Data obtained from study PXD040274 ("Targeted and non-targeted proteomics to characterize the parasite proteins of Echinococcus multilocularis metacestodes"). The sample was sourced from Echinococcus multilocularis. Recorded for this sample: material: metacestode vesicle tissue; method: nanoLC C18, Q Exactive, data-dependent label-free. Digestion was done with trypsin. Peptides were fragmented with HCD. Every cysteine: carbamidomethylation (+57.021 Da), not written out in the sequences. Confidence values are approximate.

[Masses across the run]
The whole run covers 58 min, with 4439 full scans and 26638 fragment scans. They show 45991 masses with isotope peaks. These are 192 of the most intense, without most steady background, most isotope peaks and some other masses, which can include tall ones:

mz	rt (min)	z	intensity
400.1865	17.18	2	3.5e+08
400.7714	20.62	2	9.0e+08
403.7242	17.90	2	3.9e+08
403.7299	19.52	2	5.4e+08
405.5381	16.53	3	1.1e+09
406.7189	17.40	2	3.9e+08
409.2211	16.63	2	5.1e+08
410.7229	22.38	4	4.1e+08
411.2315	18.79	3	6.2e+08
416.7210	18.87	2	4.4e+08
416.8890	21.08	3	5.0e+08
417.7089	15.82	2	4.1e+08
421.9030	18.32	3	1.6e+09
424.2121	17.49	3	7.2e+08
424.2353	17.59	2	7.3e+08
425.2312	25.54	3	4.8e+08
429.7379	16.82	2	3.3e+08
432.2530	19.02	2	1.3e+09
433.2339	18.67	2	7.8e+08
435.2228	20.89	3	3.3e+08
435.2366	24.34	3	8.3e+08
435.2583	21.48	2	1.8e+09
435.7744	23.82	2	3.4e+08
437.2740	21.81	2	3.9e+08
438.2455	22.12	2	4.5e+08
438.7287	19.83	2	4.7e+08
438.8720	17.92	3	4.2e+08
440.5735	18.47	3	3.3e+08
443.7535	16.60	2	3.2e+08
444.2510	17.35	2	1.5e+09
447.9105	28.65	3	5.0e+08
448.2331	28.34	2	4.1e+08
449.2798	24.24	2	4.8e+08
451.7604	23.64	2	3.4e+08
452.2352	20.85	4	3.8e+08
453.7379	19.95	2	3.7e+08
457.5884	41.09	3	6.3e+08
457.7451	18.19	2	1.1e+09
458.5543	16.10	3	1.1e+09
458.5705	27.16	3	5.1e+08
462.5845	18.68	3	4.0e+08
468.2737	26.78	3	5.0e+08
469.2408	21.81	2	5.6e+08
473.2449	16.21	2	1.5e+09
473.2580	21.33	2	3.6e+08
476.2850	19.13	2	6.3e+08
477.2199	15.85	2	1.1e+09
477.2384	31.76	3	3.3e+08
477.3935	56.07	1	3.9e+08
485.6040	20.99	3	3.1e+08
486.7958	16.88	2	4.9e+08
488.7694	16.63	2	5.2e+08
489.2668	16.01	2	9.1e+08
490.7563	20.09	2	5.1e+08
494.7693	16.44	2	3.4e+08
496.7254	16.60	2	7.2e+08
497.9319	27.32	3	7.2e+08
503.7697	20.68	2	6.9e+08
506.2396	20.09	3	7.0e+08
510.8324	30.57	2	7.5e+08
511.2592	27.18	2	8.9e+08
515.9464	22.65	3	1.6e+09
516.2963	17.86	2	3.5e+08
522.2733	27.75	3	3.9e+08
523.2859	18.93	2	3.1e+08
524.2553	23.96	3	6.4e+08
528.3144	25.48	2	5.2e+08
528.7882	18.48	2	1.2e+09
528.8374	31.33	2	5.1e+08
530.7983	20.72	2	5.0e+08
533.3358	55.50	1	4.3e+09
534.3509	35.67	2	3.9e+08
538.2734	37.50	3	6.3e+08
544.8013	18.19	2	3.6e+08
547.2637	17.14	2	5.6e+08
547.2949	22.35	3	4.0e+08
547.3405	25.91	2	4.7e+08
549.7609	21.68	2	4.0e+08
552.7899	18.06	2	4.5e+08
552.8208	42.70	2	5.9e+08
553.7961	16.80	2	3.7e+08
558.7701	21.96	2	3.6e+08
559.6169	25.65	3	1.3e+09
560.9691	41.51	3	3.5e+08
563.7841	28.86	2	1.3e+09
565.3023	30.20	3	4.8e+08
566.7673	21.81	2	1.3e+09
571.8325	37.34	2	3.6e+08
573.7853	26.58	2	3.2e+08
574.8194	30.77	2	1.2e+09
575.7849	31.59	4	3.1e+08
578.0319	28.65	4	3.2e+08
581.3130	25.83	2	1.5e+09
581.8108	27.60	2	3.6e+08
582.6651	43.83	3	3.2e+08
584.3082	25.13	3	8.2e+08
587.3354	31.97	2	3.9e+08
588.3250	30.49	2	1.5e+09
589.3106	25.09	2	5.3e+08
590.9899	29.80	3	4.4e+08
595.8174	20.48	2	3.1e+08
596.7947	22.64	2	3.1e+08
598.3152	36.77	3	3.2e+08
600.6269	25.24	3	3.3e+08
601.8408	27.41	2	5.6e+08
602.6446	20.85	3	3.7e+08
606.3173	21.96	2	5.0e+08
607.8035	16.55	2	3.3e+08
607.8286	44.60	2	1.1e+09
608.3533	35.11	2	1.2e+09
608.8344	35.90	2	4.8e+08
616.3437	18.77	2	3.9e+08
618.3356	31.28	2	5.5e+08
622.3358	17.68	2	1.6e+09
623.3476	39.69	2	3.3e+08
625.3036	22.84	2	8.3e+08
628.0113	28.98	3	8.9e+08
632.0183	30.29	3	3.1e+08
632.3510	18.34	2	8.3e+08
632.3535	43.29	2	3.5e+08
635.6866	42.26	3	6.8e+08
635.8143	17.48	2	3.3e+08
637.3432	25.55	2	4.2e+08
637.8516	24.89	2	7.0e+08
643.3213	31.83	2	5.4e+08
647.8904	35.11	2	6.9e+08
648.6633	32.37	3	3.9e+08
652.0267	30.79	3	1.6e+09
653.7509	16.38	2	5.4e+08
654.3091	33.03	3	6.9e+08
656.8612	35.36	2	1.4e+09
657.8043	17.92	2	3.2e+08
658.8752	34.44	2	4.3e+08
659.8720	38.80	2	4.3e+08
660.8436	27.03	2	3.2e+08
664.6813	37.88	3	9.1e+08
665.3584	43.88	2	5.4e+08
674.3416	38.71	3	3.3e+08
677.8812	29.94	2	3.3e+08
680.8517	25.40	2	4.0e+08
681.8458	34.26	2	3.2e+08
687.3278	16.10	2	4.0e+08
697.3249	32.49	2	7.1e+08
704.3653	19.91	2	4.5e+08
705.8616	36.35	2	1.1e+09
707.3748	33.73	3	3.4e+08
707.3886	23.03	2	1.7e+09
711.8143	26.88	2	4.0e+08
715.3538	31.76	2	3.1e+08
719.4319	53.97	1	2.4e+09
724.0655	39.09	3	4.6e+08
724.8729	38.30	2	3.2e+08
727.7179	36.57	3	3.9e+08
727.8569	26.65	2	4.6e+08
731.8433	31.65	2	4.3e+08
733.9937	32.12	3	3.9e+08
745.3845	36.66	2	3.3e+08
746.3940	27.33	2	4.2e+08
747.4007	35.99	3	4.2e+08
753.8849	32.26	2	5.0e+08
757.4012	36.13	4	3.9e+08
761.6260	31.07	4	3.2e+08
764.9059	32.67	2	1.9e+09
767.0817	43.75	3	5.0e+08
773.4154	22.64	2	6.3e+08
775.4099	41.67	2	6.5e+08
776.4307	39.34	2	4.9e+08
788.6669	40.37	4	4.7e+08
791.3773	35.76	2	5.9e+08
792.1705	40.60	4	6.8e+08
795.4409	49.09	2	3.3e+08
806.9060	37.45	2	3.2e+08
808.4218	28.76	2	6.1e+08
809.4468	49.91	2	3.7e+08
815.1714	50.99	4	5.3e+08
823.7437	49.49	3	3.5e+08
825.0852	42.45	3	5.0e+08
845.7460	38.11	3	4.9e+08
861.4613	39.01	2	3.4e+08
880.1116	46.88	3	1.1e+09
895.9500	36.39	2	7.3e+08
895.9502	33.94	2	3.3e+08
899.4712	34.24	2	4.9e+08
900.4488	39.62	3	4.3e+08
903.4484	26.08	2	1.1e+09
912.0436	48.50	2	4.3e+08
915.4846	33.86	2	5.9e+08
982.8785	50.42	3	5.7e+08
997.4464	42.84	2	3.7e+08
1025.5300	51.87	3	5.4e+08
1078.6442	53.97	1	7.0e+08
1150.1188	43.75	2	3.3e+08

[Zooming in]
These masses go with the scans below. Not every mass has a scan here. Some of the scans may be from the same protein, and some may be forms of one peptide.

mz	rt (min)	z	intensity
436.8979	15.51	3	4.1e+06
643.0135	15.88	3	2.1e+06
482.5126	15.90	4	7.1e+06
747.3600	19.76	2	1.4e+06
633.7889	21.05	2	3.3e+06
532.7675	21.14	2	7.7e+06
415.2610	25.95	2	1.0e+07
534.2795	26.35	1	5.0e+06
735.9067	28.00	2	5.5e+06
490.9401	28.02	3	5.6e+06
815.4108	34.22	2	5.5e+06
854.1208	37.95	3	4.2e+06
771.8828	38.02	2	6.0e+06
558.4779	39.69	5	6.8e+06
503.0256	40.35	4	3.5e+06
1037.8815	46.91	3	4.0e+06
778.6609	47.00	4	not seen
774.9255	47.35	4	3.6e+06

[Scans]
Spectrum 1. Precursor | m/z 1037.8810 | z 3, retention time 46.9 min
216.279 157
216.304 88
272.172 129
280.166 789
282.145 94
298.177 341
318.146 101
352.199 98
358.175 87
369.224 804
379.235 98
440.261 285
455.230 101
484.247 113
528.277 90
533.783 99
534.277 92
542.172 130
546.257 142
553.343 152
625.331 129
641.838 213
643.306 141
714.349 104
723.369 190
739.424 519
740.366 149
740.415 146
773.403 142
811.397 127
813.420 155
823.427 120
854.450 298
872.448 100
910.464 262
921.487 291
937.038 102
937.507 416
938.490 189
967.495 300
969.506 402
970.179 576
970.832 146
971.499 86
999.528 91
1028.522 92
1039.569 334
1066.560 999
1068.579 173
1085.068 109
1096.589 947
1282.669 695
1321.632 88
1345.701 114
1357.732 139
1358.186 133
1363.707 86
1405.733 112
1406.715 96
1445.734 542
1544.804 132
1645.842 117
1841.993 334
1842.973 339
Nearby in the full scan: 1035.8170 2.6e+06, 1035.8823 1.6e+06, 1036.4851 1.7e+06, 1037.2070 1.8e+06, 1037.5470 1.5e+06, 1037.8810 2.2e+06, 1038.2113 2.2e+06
Peptide call: TTPPPYGLDAVGVPVTVYWGGKDWLAPPR selected as M+2 (0.99)
Explained peaks:
216.279 157 n/a
216.304 88 n/a
272.172 129 y2
280.166 789 int. PVT-H2O
282.145 94 b3-H2O
298.177 341 int. PVT
318.146 101 int. PYG
352.199 98 y3-NH3
358.175 87 int. PPY
369.224 804 y3
379.235 98 int. LAPP
440.261 285 y4
455.230 101 int. PPPY
484.247 113 n/a
528.277 90 n/a
533.783 99 n/a
534.277 92 n/a
542.172 130 n/a
546.257 142 int. PYGLD
553.343 152 y5
625.331 129 int. PPPYGL
641.838 213 y11(2+)
643.306 141 int. PPYGLD
714.349 104 b7
723.369 190 y12(2+)
739.424 519 y6
740.366 149 n/a
740.415 146 n/a
773.403 142 n/a
811.397 127 n/a
813.420 155 n/a
823.427 120 y14(2+)
854.450 298 y7
872.448 100 n/a
910.464 262 n/a
921.487 291 y16(2+)
937.038 102 n/a
937.507 416 n/a
938.490 189 n/a
967.495 300 n/a
969.506 402 n/a
970.179 576 n/a
970.832 146 n/a
971.499 86 n/a
999.528 91 y18(2+)
1028.522 92 n/a
1039.569 334 y9
1066.560 999 n/a
1068.579 173 n/a
1085.068 109 n/a
1096.589 947 y10
1282.669 695 y11
1321.632 88 n/a
1345.701 114 n/a
1357.732 139 n/a
1358.186 133 n/a
1363.707 86 n/a
1405.733 112 y26(2+)
1406.715 96 n/a
1445.734 542 y12
1544.804 132 y13
1645.842 117 y14
1841.993 334 n/a
1842.973 339 n/a

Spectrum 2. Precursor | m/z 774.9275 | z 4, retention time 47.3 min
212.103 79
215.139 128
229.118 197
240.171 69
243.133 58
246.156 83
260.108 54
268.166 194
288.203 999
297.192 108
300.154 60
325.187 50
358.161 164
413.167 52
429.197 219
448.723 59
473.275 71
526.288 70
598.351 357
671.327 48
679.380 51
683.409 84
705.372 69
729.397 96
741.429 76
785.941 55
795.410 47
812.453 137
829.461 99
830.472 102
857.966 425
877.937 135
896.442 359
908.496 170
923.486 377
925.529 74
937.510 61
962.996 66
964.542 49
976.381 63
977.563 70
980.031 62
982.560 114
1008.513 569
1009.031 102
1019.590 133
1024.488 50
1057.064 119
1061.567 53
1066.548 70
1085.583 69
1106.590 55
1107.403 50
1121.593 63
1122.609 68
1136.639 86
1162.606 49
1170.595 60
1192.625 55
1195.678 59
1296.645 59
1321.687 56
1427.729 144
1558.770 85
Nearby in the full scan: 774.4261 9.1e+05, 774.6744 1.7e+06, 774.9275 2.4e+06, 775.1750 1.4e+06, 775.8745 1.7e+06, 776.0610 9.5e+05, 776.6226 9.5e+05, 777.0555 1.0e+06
Peptide call: TGKPLSVELGPGIMGSIFDGIQRPLQDIR selected as M+2 (0.90)
Explained peaks:
212.103 79 int. GPG
215.139 128 int. EL-CO
229.118 197 int. VE
240.171 69 n/a
243.133 58 int. EL
246.156 83 n/a
260.108 54 n/a
268.166 194 int. LGP
288.203 999 y2
297.192 108 n/a
300.154 60 int. ELG
325.187 50 int. LGPG
358.161 164 n/a
413.167 52 n/a
429.197 219 n/a
448.723 59 n/a
473.275 71 n/a
526.288 70 int. PLSVE
598.351 357 y10(2+)
671.327 48 n/a
679.380 51 n/a
683.409 84 b7
705.372 69 n/a
729.397 96 y12(2+)
741.429 76 y6
785.941 55 y13(2+)
795.410 47 n/a
812.453 137 b8
829.461 99 y14(2+)
830.472 102 n/a
857.966 425 y15(2+)
877.937 135 n/a
896.442 359 n/a
908.496 170 n/a
923.486 377 y16(2+)
925.529 74 b9
937.510 61 n/a
962.996 66 n/a
964.542 49 b10-H2O
976.381 63 n/a
977.563 70 n/a
980.031 62 y17(2+)
982.560 114 b10
1008.513 569 n/a
1009.031 102 n/a
1019.590 133 n/a
1024.488 50 n/a
1057.064 119 y19(2+)
1061.567 53 n/a
1066.548 70 n/a
1085.583 69 y20(2+)
1106.590 55 n/a
1107.403 50 n/a
1121.593 63 n/a
1122.609 68 n/a
1136.639 86 b12
1162.606 49 n/a
1170.595 60 n/a
1192.625 55 n/a
1195.678 59 n/a
1296.645 59 n/a
1321.687 56 n/a
1427.729 144 n/a
1558.770 85 n/a

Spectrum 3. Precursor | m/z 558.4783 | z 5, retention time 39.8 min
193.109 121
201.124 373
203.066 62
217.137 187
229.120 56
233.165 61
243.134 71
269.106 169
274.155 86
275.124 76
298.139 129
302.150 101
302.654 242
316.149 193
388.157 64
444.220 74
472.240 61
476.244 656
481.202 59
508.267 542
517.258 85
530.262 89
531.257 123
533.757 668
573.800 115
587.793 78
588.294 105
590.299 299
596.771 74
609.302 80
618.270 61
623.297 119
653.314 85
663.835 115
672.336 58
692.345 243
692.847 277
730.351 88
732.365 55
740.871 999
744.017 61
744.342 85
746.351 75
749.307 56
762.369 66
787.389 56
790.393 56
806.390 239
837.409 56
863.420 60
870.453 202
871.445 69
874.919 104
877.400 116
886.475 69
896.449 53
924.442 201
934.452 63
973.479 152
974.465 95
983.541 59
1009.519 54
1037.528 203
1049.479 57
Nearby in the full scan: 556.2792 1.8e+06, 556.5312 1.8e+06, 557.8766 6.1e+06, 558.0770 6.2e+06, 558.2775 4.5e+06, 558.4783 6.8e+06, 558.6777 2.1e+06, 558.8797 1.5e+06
Peptide call: unassigned

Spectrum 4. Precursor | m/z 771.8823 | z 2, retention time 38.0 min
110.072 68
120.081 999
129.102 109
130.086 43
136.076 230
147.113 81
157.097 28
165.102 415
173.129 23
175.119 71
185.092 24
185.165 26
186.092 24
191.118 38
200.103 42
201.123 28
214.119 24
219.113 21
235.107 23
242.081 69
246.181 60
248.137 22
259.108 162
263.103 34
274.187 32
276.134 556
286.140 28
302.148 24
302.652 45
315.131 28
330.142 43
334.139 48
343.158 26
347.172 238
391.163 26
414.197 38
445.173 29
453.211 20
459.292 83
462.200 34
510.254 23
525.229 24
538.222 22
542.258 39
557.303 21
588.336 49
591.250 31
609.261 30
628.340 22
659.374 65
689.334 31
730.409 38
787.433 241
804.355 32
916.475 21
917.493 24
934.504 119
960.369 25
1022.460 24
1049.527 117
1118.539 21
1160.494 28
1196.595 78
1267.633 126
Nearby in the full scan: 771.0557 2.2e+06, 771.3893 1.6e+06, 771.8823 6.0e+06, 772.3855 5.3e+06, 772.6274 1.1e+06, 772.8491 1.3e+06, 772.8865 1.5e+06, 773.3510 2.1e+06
Peptide call: FQAFDFGAAENVVK (0.99)
Explained peaks:
110.072 68 n/a
120.081 999 F immonium
129.102 109 y1-H2O
130.086 43 y1-NH3
136.076 230 n/a
147.113 81 y1
157.097 28 n/a
165.102 415 n/a
173.129 23 n/a
175.119 71 n/a
185.092 24 n/a
185.165 26 n/a
186.092 24 n/a
191.118 38 int. AF-CO
200.103 42 int. QA
201.123 28 n/a
214.119 24 int. NV
219.113 21 int. AF
235.107 23 int. FD-CO
242.081 69 n/a
246.181 60 y2
248.137 22 a2
259.108 162 b2-NH3
263.103 34 int. FD
274.187 32 n/a
276.134 556 b2
286.140 28 n/a
302.148 24 n/a
302.652 45 n/a
315.131 28 int. AEN
330.142 43 b3-NH3
334.139 48 int. AFD
343.158 26 n/a
347.172 238 b3
391.163 26 int. DFGA
414.197 38 int. AENV
445.173 29 n/a
453.211 20 n/a
459.292 83 y4
462.200 34 int. QAFD
510.254 23 n/a
525.229 24 n/a
538.222 22 n/a
542.258 39 n/a
557.303 21 n/a
588.336 49 y5
591.250 31 n/a
609.261 30 b5
628.340 22 n/a
659.374 65 y6
689.334 31 n/a
730.409 38 y7
787.433 241 y8
804.355 32 n/a
916.475 21 n/a
917.493 24 n/a
934.504 119 y9
960.369 25 n/a
1022.460 24 n/a
1049.527 117 y10
1118.539 21 n/a
1160.494 28 n/a
1196.595 78 y11
1267.633 126 y12

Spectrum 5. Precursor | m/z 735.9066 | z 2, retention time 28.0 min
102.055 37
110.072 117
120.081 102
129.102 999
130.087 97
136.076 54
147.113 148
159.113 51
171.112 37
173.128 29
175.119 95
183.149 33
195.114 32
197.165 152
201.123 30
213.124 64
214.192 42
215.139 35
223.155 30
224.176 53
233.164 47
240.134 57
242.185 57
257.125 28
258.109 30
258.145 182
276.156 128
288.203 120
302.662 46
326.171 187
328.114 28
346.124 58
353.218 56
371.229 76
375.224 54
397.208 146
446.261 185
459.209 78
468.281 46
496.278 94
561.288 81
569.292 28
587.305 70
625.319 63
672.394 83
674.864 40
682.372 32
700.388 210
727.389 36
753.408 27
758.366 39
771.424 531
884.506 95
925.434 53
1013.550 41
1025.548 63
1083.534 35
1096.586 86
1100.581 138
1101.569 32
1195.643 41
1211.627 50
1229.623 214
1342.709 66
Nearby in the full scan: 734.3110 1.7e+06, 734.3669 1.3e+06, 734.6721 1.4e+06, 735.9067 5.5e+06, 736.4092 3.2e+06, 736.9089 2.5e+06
Peptide call: KIESEIPLDAVEK (0.99)
Explained peaks:
102.055 37 E immonium
110.072 117 n/a
120.081 102 n/a
129.102 999 y1-H2O
130.087 97 y1-NH3
136.076 54 n/a
147.113 148 y1
159.113 51 n/a
171.112 37 int. AV
173.128 29 n/a
175.119 95 n/a
183.149 33 n/a
195.114 32 n/a
197.165 152 n/a
201.123 30 n/a
213.124 64 n/a
214.192 42 a2
215.139 35 n/a
223.155 30 n/a
224.176 53 b2-H2O
233.164 47 n/a
240.134 57 n/a
242.185 57 b2
257.125 28 n/a
258.109 30 n/a
258.145 182 y2-H2O
276.156 128 y2
288.203 120 n/a
302.662 46 n/a
326.171 187 int. PLD
328.114 28 int. ESE-H2O
346.124 58 int. ESE
353.218 56 b3-H2O
371.229 76 b3
375.224 54 y3
397.208 146 int. PLDA
446.261 185 y4
459.209 78 int. IESE
468.281 46 n/a
496.278 94 int. PLDAV
561.288 81 y5
569.292 28 b5-H2O
587.305 70 b5
625.319 63 int. PLDAVE
672.394 83 a6
674.864 40 n/a
682.372 32 b6-H2O
700.388 210 b6
727.389 36 p-NH3(2+)
753.408 27 y7-H2O
758.366 39 n/a
771.424 531 y7
884.506 95 y8
925.434 53 n/a
1013.550 41 y9
1025.548 63 b9
1083.534 35 n/a
1096.586 86 b10
1100.581 138 y10
1101.569 32 n/a
1195.643 41 b11
1211.627 50 y11-H2O
1229.623 214 y11
1342.709 66 y12

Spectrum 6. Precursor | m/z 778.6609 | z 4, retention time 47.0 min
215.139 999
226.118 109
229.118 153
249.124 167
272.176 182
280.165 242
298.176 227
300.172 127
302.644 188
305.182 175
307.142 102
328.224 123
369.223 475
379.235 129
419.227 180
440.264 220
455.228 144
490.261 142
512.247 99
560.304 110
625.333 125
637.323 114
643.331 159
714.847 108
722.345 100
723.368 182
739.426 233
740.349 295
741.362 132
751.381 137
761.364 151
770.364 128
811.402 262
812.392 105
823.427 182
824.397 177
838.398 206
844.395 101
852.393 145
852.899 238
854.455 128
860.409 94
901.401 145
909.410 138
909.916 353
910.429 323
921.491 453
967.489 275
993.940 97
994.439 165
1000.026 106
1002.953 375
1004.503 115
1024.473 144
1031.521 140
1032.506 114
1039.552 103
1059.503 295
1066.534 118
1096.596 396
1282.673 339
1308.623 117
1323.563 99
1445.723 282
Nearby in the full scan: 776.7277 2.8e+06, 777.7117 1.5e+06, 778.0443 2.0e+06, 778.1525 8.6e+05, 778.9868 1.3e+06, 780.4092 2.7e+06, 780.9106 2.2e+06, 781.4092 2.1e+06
Peptide call: TTPPPYGLDAVGVPVTVYWGGKDWLAPPR selected as M+2 (0.90)
Explained peaks:
215.139 999 n/a
226.118 109 n/a
229.118 153 n/a
249.124 167 n/a
272.176 182 y2
280.165 242 int. PVT-H2O
298.176 227 int. PVT
300.172 127 n/a
302.644 188 n/a
305.182 175 n/a
307.142 102 n/a
328.224 123 n/a
369.223 475 y3
379.235 129 int. LAPP
419.227 180 n/a
440.264 220 y4
455.228 144 int. PPPY
490.261 142 n/a
512.247 99 int. PPPYG
560.304 110 n/a
625.333 125 int. PPPYGL
637.323 114 n/a
643.331 159 n/a
714.847 108 y12-NH3(2+)
722.345 100 n/a
723.368 182 y12(2+)
739.426 233 y6
740.349 295 n/a
741.362 132 n/a
751.381 137 n/a
761.364 151 n/a
770.364 128 n/a
811.402 262 n/a
812.392 105 n/a
823.427 182 y14(2+)
824.397 177 n/a
838.398 206 n/a
844.395 101 n/a
852.393 145 n/a
852.899 238 n/a
854.455 128 y7
860.409 94 n/a
901.401 145 n/a
909.410 138 n/a
909.916 353 n/a
910.429 323 n/a
921.491 453 y16(2+)
967.489 275 n/a
993.940 97 n/a
994.439 165 n/a
1000.026 106 n/a
1002.953 375 n/a
1004.503 115 n/a
1024.473 144 n/a
1031.521 140 n/a
1032.506 114 n/a
1039.552 103 y9
1059.503 295 n/a
1066.534 118 n/a
1096.596 396 y10
1282.673 339 y11
1308.623 117 n/a
1323.563 99 n/a
1445.723 282 y12

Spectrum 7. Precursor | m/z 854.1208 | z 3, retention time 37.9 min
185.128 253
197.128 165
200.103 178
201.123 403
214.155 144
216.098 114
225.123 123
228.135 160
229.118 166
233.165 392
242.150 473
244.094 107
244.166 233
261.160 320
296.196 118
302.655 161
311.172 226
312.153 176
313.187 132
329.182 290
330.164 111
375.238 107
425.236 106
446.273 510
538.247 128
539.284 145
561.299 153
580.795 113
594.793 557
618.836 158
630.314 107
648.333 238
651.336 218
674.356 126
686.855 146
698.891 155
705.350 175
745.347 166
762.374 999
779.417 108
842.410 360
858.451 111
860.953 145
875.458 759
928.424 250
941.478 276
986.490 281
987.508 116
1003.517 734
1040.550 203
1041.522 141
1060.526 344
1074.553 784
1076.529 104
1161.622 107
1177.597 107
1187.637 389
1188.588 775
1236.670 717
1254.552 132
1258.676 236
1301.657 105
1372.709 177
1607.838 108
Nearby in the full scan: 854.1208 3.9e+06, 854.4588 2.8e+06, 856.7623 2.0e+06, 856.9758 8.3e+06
Peptide call: IFYVGHSQGAQIALAQLNSDASLR selected as M+1 (0.99)
Explained peaks:
185.128 253 int. IA
197.128 165 n/a
200.103 178 int. AQ
201.123 403 int. SL
214.155 144 int. QI-CO
216.098 114 int. SQ
225.123 123 n/a
228.135 160 int. LN
229.118 166 n/a
233.165 392 a2
242.150 473 int. QI
244.094 107 n/a
244.166 233 n/a
261.160 320 b2
296.196 118 n/a
302.655 161 n/a
311.172 226 n/a
312.153 176 n/a
313.187 132 int. AQI
329.182 290 n/a
330.164 111 n/a
375.238 107 y3
425.236 106 n/a
446.273 510 y4
538.247 128 n/a
539.284 145 n/a
561.299 153 y5
580.795 113 n/a
594.793 557 b11(2+)
618.836 158 n/a
630.314 107 n/a
648.333 238 y6
651.336 218 b12(2+)
674.356 126 n/a
686.855 146 b13(2+)
698.891 155 n/a
705.350 175 n/a
745.347 166 y7-NH3
762.374 999 y7
779.417 108 n/a
842.410 360 n/a
858.451 111 n/a
860.953 145 n/a
875.458 759 y8
928.424 250 n/a
941.478 276 n/a
986.490 281 y9-NH3
987.508 116 n/a
1003.517 734 y9
1040.550 203 n/a
1041.522 141 n/a
1060.526 344 b10
1074.553 784 y10
1076.529 104 n/a
1161.622 107 n/a
1177.597 107 n/a
1187.637 389 y11
1188.588 775 b11
1236.670 717 n/a
1254.552 132 n/a
1258.676 236 y12
1301.657 105 b12
1372.709 177 b13
1607.838 108 n/a

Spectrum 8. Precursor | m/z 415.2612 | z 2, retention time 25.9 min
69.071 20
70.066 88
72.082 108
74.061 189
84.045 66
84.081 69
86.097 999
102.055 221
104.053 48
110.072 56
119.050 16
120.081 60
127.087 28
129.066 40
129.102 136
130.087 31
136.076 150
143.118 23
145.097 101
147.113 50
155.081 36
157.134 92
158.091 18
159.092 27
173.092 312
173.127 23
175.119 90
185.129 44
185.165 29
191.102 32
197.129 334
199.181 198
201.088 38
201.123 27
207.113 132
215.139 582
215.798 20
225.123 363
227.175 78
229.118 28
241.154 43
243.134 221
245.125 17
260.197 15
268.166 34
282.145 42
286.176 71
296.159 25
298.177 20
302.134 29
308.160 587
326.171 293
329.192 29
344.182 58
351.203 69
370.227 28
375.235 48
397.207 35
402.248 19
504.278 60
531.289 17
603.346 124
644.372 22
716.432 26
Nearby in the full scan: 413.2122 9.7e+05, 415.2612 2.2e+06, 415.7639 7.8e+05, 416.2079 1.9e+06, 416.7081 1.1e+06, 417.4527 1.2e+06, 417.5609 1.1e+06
Peptide call: ILVELSR (0.98)
Explained peaks:
69.071 20 n/a
70.066 88 n/a
72.082 108 V immonium
74.061 189 n/a
84.045 66 E-H2O immonium
84.081 69 n/a
86.097 999 L/I immonium
102.055 221 E immonium
104.053 48 n/a
110.072 56 n/a
119.050 16 n/a
120.081 60 n/a
127.087 28 n/a
129.066 40 n/a
129.102 136 n/a
130.087 31 n/a
136.076 150 n/a
143.118 23 n/a
145.097 101 n/a
147.113 50 n/a
155.081 36 n/a
157.134 92 n/a
158.091 18 y1-NH3
159.092 27 n/a
173.092 312 n/a
173.127 23 n/a
175.119 90 y1
185.129 44 n/a
185.165 29 n/a
191.102 32 n/a
197.129 334 n/a
199.181 198 a2
201.088 38 n/a
201.123 27 n/a
207.113 132 n/a
215.139 582 n/a
215.798 20 n/a
225.123 363 n/a
227.175 78 b2
229.118 28 n/a
241.154 43 n/a
243.134 221 n/a
245.125 17 y2-NH3
260.197 15 n/a
268.166 34 n/a
282.145 42 n/a
286.176 71 n/a
296.159 25 n/a
298.177 20 n/a
302.134 29 n/a
308.160 587 n/a
326.171 293 n/a
329.192 29 n/a
344.182 58 n/a
351.203 69 n/a
370.227 28 n/a
375.235 48 y3
397.207 35 n/a
402.248 19 n/a
504.278 60 y4
531.289 17 n/a
603.346 124 y5
644.372 22 n/a
716.432 26 y6

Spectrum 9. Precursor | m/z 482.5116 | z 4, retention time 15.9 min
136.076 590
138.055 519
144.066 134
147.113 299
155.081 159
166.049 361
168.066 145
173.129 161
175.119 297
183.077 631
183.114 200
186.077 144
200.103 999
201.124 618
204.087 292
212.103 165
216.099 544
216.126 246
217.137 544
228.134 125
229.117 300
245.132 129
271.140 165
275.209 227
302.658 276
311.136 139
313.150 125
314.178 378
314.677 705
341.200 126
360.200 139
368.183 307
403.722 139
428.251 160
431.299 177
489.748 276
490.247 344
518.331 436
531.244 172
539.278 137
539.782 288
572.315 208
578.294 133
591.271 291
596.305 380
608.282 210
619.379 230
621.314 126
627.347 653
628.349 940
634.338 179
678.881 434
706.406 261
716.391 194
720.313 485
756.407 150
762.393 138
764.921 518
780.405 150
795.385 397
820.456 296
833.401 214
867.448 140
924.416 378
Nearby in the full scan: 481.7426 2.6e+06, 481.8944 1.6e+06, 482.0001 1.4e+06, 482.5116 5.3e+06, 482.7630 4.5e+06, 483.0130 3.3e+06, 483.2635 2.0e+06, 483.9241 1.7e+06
Peptide call: AQAQPPKDASINSTSGVKK (0.99)
Explained peaks:
136.076 590 n/a
138.055 519 n/a
144.066 134 n/a
147.113 299 y1
155.081 159 n/a
166.049 361 n/a
168.066 145 n/a
173.129 161 n/a
175.119 297 n/a
183.077 631 b2-NH3
183.114 200 n/a
186.077 144 n/a
200.103 999 b2
201.124 618 n/a
204.087 292 n/a
212.103 165 n/a
216.099 544 n/a
216.126 246 n/a
217.137 544 n/a
228.134 125 n/a
229.117 300 n/a
245.132 129 n/a
271.140 165 b3
275.209 227 y2
302.658 276 n/a
311.136 139 n/a
313.150 125 n/a
314.178 378 n/a
314.677 705 n/a
341.200 126 n/a
360.200 139 n/a
368.183 307 n/a
403.722 139 n/a
428.251 160 n/a
431.299 177 y4
489.748 276 n/a
490.247 344 n/a
518.331 436 y5
531.244 172 n/a
539.278 137 n/a
539.782 288 n/a
572.315 208 n/a
578.294 133 n/a
591.271 291 n/a
596.305 380 int. PPKDAS
608.282 210 n/a
619.379 230 y6
621.314 126 n/a
627.347 653 n/a
628.349 940 n/a
634.338 179 n/a
678.881 434 n/a
706.406 261 y7
716.391 194 y14(2+)
720.313 485 n/a
756.407 150 y15-NH3(2+)
762.393 138 n/a
764.921 518 y15(2+)
780.405 150 n/a
795.385 397 n/a
820.456 296 y8
833.401 214 n/a
867.448 140 n/a
924.416 378 n/a

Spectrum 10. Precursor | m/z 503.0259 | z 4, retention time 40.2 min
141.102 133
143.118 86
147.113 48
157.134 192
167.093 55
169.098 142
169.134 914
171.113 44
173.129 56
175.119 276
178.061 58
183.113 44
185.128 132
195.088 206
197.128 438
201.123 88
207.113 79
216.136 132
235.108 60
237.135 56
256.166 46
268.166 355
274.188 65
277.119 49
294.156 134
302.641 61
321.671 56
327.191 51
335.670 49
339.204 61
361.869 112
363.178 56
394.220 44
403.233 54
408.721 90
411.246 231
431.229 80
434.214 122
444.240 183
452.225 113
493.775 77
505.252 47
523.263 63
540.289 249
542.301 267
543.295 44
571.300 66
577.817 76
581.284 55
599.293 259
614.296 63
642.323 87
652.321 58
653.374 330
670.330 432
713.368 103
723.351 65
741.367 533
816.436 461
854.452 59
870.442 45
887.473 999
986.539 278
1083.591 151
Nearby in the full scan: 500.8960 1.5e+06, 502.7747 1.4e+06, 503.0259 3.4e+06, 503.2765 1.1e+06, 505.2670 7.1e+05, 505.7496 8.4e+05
Peptide call: GHVSAFAALAPVAYLEHVR selected as M+1 (0.99)
Explained peaks:
141.102 133 int. AP-CO
143.118 86 int. VA-CO
147.113 48 n/a
157.134 192 int. AL-CO
167.093 55 a2
169.098 142 int. AP
169.134 914 int. PV-CO
171.113 44 int. VA
173.129 56 n/a
175.119 276 y1
178.061 58 n/a
183.113 44 n/a
185.128 132 int. AL
195.088 206 b2
197.128 438 int. PV
201.123 88 n/a
207.113 79 int. AY-CO
216.136 132 n/a
235.108 60 int. AY
237.135 56 int. HV
256.166 46 int. AAL
268.166 355 int. APV
274.188 65 y2
277.119 49 n/a
294.156 134 b3
302.641 61 n/a
321.671 56 n/a
327.191 51 y5(2+)
335.670 49 b7(2+)
339.204 61 int. APVA
361.869 112 y9(3+)
363.178 56 b4-H2O
394.220 44 y3-NH3
403.233 54 int. FAAL
408.721 90 y6(2+)
411.246 231 y3
431.229 80 int. PVAY
434.214 122 b5-H2O
444.240 183 y7(2+)
452.225 113 b5
493.775 77 y8(2+)
505.252 47 n/a
523.263 63 y4-NH3
540.289 249 y4
542.301 267 y9(2+)
543.295 44 n/a
571.300 66 a6
577.817 76 y10(2+)
581.284 55 b6-H2O
599.293 259 b6
614.296 63 n/a
642.323 87 n/a
652.321 58 b7-H2O
653.374 330 y5
670.330 432 b7
713.368 103 a8
723.351 65 b8-H2O
741.367 533 b8
816.436 461 y6
854.452 59 b9
870.442 45 y7-NH3
887.473 999 y7
986.539 278 y8
1083.591 151 y9

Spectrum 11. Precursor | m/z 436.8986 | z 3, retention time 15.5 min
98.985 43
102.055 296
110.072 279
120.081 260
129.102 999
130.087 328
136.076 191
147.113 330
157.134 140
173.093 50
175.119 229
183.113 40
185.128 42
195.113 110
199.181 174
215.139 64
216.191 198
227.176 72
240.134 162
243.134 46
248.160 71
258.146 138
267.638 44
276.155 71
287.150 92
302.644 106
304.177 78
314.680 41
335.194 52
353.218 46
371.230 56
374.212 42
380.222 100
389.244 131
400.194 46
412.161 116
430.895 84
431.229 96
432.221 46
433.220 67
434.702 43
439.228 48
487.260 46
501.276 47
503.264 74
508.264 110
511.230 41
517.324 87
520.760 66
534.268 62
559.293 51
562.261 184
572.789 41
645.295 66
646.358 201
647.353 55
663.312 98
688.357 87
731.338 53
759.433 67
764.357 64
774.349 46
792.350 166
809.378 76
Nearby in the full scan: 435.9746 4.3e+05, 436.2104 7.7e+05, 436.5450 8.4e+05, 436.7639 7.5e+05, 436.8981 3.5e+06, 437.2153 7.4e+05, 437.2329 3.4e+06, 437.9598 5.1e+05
Peptide call: FREETEKLEK (0.99)
Explained peaks:
98.985 43 n/a
102.055 296 E immonium
110.072 279 n/a
120.081 260 F immonium
129.102 999 y1-H2O
130.087 328 y1-NH3
136.076 191 n/a
147.113 330 y1
157.134 140 n/a
173.093 50 n/a
175.119 229 n/a
183.113 40 n/a
185.128 42 n/a
195.113 110 n/a
199.181 174 n/a
215.139 64 n/a
216.191 198 n/a
227.176 72 n/a
240.134 162 n/a
243.134 46 n/a
248.160 71 n/a
258.146 138 y2-H2O
267.638 44 n/a
276.155 71 y2
287.150 92 b2-NH3
302.644 106 n/a
304.177 78 b2
314.680 41 n/a
335.194 52 n/a
353.218 46 n/a
371.230 56 y3-H2O
374.212 42 y6(2+)
380.222 100 n/a
389.244 131 y3
400.194 46 n/a
412.161 116 n/a
430.895 84 p-H2O(3+)
431.229 96 p-NH3(3+)
432.221 46 n/a
433.220 67 b3
434.702 43 n/a
439.228 48 n/a
487.260 46 n/a
501.276 47 n/a
503.264 74 y8(2+)
508.264 110 b8-H2O(2+)
511.230 41 n/a
517.324 87 n/a
520.760 66 n/a
534.268 62 a4
559.293 51 n/a
562.261 184 b4
572.789 41 b9-H2O(2+)
645.295 66 b5-H2O
646.358 201 n/a
647.353 55 n/a
663.312 98 b5
688.357 87 n/a
731.338 53 n/a
759.433 67 n/a
764.357 64 a6
774.349 46 b6-H2O
792.350 166 b6
809.378 76 n/a

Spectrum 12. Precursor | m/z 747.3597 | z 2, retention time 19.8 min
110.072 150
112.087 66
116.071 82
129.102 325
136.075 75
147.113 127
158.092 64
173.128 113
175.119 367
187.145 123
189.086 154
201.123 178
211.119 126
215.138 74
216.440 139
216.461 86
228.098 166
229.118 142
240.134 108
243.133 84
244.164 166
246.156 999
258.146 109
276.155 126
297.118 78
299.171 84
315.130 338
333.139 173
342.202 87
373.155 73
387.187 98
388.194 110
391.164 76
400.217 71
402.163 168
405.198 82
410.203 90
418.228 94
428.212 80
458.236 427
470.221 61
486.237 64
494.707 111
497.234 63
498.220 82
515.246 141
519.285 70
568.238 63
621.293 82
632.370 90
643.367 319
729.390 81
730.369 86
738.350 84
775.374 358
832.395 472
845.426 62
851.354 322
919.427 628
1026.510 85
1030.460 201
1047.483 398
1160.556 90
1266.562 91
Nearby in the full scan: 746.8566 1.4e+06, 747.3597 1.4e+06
Peptide call: ARYEESDHFLAR (0.95)
Explained peaks:
110.072 150 H immonium
112.087 66 R-NH3 immonium
116.071 82 n/a
129.102 325 n/a
136.075 75 Y immonium
147.113 127 n/a
158.092 64 y1-NH3
173.128 113 n/a
175.119 367 y1
187.145 123 n/a
189.086 154 n/a
201.123 178 n/a
211.119 126 b2-NH3
215.138 74 n/a
216.440 139 n/a
216.461 86 n/a
228.098 166 n/a
229.118 142 n/a
240.134 108 n/a
243.133 84 n/a
244.164 166 n/a
246.156 999 y2
258.146 109 n/a
276.155 126 n/a
297.118 78 n/a
299.171 84 n/a
315.130 338 n/a
333.139 173 n/a
342.202 87 n/a
373.155 73 n/a
387.187 98 n/a
388.194 110 n/a
391.164 76 n/a
400.217 71 n/a
402.163 168 n/a
405.198 82 n/a
410.203 90 n/a
418.228 94 n/a
428.212 80 n/a
458.236 427 n/a
470.221 61 n/a
486.237 64 n/a
494.707 111 b8(2+)
497.234 63 n/a
498.220 82 n/a
515.246 141 n/a
519.285 70 n/a
568.238 63 b9(2+)
621.293 82 n/a
632.370 90 n/a
643.367 319 y5
729.390 81 n/a
730.369 86 n/a
738.350 84 p-H2O(2+)
775.374 358 n/a
832.395 472 n/a
845.426 62 y7
851.354 322 b7
919.427 628 n/a
1026.510 85 n/a
1030.460 201 n/a
1047.483 398 n/a
1160.556 90 n/a
1266.562 91 n/a
Likely also present: STGSIQSGPGYPDAR/2 at m/z 746.85, with b2 at 189.09, b4 at 333.14, y4 at 458.24, y7 at 775.37, y8 at 832.40, y9 at 919.43, y10 at 1047.48

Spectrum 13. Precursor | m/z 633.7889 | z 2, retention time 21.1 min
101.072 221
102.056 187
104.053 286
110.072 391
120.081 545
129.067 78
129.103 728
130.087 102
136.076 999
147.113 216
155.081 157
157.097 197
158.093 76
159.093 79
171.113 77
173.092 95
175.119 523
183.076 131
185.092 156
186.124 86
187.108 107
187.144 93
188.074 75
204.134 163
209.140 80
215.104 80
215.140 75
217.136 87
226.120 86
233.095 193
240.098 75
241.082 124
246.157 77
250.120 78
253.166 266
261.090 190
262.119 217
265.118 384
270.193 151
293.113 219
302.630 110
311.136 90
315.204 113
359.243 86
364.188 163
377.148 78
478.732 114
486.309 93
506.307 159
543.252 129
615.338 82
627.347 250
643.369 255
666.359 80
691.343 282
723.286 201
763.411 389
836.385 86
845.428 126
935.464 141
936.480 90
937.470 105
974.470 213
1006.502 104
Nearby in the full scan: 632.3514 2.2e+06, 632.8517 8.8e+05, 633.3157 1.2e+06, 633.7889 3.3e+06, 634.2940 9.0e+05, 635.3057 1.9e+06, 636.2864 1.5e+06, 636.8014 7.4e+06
Against scan 12, the neutral mass is about 227.14 Da lighter. Recurring here: scan 12's y1, y2, y5 and y7.
Peptide call: YEESDHFLAR (0.99)
Explained peaks:
101.072 221 n/a
102.056 187 E immonium
104.053 286 n/a
110.072 391 H immonium
120.081 545 F immonium
129.067 78 n/a
129.103 728 n/a
130.087 102 n/a
136.076 999 Y immonium
147.113 216 n/a
155.081 157 n/a
157.097 197 n/a
158.093 76 y1-NH3
159.093 79 n/a
171.113 77 n/a
173.092 95 n/a
175.119 523 y1
183.076 131 n/a
185.092 156 n/a
186.124 86 n/a
187.108 107 n/a
187.144 93 n/a
188.074 75 n/a
204.134 163 n/a
209.140 80 n/a
215.104 80 n/a
215.140 75 n/a
217.136 87 n/a
226.120 86 n/a
233.095 193 n/a
240.098 75 n/a
241.082 124 n/a
246.157 77 y2
250.120 78 n/a
253.166 266 n/a
261.090 190 n/a
262.119 217 n/a
265.118 384 a2
270.193 151 n/a
293.113 219 b2
302.630 110 n/a
311.136 90 n/a
315.204 113 n/a
359.243 86 y3
364.188 163 n/a
377.148 78 n/a
478.732 114 y8-H2O(2+)
486.309 93 n/a
506.307 159 y4
543.252 129 y9-H2O(2+)
615.338 82 n/a
627.347 250 n/a
643.369 255 y5
666.359 80 n/a
691.343 282 n/a
723.286 201 n/a
763.411 389 n/a
836.385 86 n/a
845.428 126 y7
935.464 141 n/a
936.480 90 n/a
937.470 105 n/a
974.470 213 y8
1006.502 104 n/a

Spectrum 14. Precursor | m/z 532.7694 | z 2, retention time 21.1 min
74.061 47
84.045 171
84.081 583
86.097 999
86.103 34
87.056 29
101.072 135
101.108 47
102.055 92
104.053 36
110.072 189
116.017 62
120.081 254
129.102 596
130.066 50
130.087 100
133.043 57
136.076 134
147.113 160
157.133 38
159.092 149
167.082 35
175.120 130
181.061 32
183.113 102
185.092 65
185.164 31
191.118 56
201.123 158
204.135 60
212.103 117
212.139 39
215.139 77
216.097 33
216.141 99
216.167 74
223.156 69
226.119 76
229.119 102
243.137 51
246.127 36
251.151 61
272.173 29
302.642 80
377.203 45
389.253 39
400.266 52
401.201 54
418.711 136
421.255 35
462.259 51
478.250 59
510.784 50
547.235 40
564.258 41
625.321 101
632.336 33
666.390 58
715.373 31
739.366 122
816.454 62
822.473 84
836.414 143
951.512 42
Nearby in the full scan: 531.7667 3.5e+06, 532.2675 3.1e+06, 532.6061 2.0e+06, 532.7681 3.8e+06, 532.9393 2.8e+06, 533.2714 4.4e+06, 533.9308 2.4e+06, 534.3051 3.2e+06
Peptide call: IDPNFTTEK (0.99)
Explained peaks:
74.061 47 T immonium
84.045 171 E-H2O immonium
84.081 583 K-NH3 immonium
86.097 999 L/I immonium
86.103 34 n/a
87.056 29 N immonium
101.072 135 n/a
101.108 47 K immonium
102.055 92 E immonium
104.053 36 n/a
110.072 189 n/a
116.017 62 n/a
120.081 254 F immonium
129.102 596 y1-H2O
130.066 50 n/a
130.087 100 y1-NH3
133.043 57 n/a
136.076 134 n/a
147.113 160 y1
157.133 38 n/a
159.092 149 n/a
167.082 35 n/a
175.120 130 n/a
181.061 32 n/a
183.113 102 n/a
185.092 65 n/a
185.164 31 n/a
191.118 56 n/a
201.123 158 a2
204.135 60 n/a
212.103 117 n/a
212.139 39 n/a
215.139 77 n/a
216.097 33 n/a
216.141 99 n/a
216.167 74 n/a
223.156 69 n/a
226.119 76 n/a
229.119 102 b2
243.137 51 n/a
246.127 36 n/a
251.151 61 n/a
272.173 29 n/a
302.642 80 n/a
377.203 45 y3
389.253 39 n/a
400.266 52 n/a
401.201 54 n/a
418.711 136 y7(2+)
421.255 35 n/a
462.259 51 n/a
478.250 59 y4
510.784 50 n/a
547.235 40 n/a
564.258 41 n/a
625.321 101 y5
632.336 33 n/a
666.390 58 n/a
715.373 31 n/a
739.366 122 y6
816.454 62 n/a
822.473 84 n/a
836.414 143 y7
951.512 42 n/a

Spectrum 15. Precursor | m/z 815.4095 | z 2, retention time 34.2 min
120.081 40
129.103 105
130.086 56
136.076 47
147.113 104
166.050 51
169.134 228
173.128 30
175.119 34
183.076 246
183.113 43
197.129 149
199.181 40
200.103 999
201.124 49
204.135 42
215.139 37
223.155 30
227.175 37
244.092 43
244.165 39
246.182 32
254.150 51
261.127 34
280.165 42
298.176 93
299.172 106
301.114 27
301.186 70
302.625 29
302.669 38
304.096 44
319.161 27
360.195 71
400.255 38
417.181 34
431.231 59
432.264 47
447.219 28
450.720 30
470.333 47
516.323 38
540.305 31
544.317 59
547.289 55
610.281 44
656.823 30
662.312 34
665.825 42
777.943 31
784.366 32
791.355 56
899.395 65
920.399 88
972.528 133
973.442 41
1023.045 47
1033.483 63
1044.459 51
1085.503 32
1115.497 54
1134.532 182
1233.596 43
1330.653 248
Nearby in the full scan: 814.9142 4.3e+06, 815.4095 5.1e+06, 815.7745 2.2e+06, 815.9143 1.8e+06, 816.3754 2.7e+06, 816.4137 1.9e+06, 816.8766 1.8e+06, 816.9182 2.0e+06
Peptide call: AQVPVTIEEDDWVK selected as M+1 (0.99)
Explained peaks:
120.081 40 n/a
129.103 105 y1-H2O
130.086 56 y1-NH3
136.076 47 n/a
147.113 104 y1
166.050 51 n/a
169.134 228 int. VP-CO
173.128 30 int. VT-CO
175.119 34 n/a
183.076 246 b2-NH3
183.113 43 int. VT-H2O
197.129 149 int. VP
199.181 40 n/a
200.103 999 b2
201.124 49 int. VT
204.135 42 n/a
215.139 37 int. TI
223.155 30 n/a
227.175 37 n/a
244.092 43 n/a
244.165 39 n/a
246.182 32 y2
254.150 51 n/a
261.127 34 n/a
280.165 42 int. PVT-H2O
298.176 93 int. PVT
299.172 106 b3
301.114 27 n/a
301.186 70 n/a
302.625 29 n/a
302.669 38 n/a
304.096 44 n/a
319.161 27 n/a
360.195 71 n/a
400.255 38 n/a
417.181 34 n/a
431.231 59 n/a
432.264 47 y3
447.219 28 n/a
450.720 30 n/a
470.333 47 n/a
516.323 38 n/a
540.305 31 int. PVTIE
544.317 59 n/a
547.289 55 y4
610.281 44 n/a
656.823 30 y11-H2O(2+)
662.312 34 y5
665.825 42 y11(2+)
777.943 31 n/a
784.366 32 n/a
791.355 56 y6
899.395 65 n/a
920.399 88 y7
972.528 133 n/a
973.442 41 n/a
1023.045 47 n/a
1033.483 63 y8
1044.459 51 n/a
1085.503 32 n/a
1115.497 54 n/a
1134.532 182 y9
1233.596 43 y10
1330.653 248 y11

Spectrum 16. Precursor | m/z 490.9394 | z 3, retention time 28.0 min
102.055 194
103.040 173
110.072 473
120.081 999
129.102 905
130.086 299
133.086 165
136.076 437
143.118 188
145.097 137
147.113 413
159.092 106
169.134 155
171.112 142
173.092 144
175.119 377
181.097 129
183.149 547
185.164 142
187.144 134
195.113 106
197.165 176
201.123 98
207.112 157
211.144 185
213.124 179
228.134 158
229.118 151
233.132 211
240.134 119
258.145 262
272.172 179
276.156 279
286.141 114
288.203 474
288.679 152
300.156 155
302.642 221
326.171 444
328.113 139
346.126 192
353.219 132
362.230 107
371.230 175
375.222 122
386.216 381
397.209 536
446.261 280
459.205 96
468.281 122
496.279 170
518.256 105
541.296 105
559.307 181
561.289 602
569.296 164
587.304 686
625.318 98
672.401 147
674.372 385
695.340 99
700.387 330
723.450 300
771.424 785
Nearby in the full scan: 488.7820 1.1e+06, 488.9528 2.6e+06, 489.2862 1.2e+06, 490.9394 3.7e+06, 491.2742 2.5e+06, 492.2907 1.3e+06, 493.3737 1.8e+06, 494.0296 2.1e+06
The same neutral mass as scan 5, in a different charge state and at about the same time. Recurring here: scan 5's b5, b6, y1, y2, y3, y4, y5 and y7.
Peptide call: KIESEIPLDAVEK (0.99)
Explained peaks:
102.055 194 E immonium
103.040 173 n/a
110.072 473 n/a
120.081 999 n/a
129.102 905 y1-H2O
130.086 299 y1-NH3
133.086 165 n/a
136.076 437 n/a
143.118 188 n/a
145.097 137 n/a
147.113 413 y1
159.092 106 n/a
169.134 155 n/a
171.112 142 n/a
173.092 144 n/a
175.119 377 n/a
181.097 129 n/a
183.149 547 n/a
185.164 142 n/a
187.144 134 n/a
195.113 106 n/a
197.165 176 n/a
201.123 98 n/a
207.112 157 n/a
211.144 185 n/a
213.124 179 n/a
228.134 158 n/a
229.118 151 n/a
233.132 211 n/a
240.134 119 n/a
258.145 262 y2-H2O
272.172 179 n/a
276.156 279 y2
286.141 114 int. DAV
288.203 474 n/a
288.679 152 n/a
300.156 155 int. LDA
302.642 221 n/a
326.171 444 int. PLD
328.113 139 int. ESE-H2O
346.126 192 int. ESE
353.219 132 b3-H2O
362.230 107 n/a
371.230 175 b3
375.222 122 y3
386.216 381 y7(2+)
397.209 536 int. PLDA
446.261 280 y4
459.205 96 int. IESE
468.281 122 n/a
496.279 170 int. PLDAV
518.256 105 n/a
541.296 105 n/a
559.307 181 a5
561.289 602 y5
569.296 164 b5-H2O
587.304 686 b5
625.318 98 int. PLDAVE
672.401 147 n/a
674.372 385 y6
695.340 99 n/a
700.387 330 b6
723.450 300 n/a
771.424 785 y7

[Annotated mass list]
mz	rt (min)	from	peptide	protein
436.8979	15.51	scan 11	FREETEKLEK	Mitochondrial import inner membrane translocase (A0A068Y0R1)
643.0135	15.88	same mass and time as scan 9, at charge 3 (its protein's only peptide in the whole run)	AQAQPPKDASINSTSGVKK	Expressed conserved protein (A0A068XY37) (rests on one peptide)
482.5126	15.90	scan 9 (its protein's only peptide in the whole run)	AQAQPPKDASINSTSGVKK	Expressed conserved protein (A0A068XY37) (rests on one peptide)
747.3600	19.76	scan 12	ARYEESDHFLAR	Mitochondrial import inner membrane translocase (A0A068Y0R1)
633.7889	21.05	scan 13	YEESDHFLAR	Mitochondrial import inner membrane translocase (A0A068Y0R1)
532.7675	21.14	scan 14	IDPNFTTEK	Mitochondrial import inner membrane translocase (A0A068Y0R1)
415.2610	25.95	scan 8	ILVELSR	Lipase (U6HMV9)
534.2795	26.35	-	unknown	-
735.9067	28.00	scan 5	KIESEIPLDAVEK	Mitochondrial import inner membrane translocase (A0A068Y0R1)
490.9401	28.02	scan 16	KIESEIPLDAVEK	Mitochondrial import inner membrane translocase (A0A068Y0R1)
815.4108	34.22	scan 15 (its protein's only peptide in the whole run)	AQVPVTIEEDDWVK selected as M+1	Expressed conserved protein (A0A068XY37) (rests on one peptide)
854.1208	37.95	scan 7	IFYVGHSQGAQIALAQLNSDASLR selected as M+1	Lipase (U6HMV9)
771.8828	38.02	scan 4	FQAFDFGAAENVVK	Lipase (U6HMV9)
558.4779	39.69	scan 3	unknown	-
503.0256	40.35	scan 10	GHVSAFAALAPVAYLEHVR selected as M+1	Lipase (U6HMV9)
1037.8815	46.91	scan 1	TTPPPYGLDAVGVPVTVYWGGKDWLAPPR selected as M+2	Lipase (U6HMV9)
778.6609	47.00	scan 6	TTPPPYGLDAVGVPVTVYWGGKDWLAPPR selected as M+2	Lipase (U6HMV9)
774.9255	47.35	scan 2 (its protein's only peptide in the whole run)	TGKPLSVELGPGIMGSIFDGIQRPLQDIR selected as M+2	H(+)-transporting two-sector ATPase (A0A087W0E8) (rests on one peptide)

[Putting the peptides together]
- Scans 1, 4, 6, 7, 8 and 10: 5 peptides of Lipase (EmuJ_000917500, U6HMV9). These scans cover residues 163-205, 303-316, 320-348 and 353-359 of its 400 residues.
- Scans 5, 11, 12, 13, 14 and 16: 5 peptides of Mitochondrial import inner membrane translocase (EmuJ_001192100, A0A068Y0R1). These scans cover residues 21-30, 43-55, 189-200 and 232-240 of its 378 residues.
- Scans 9 and 15: 2 peptides of Expressed conserved protein (EmuJ_000437700, A0A068XY37). These scans cover residues 73-91 and 97-110 of its 208 residues.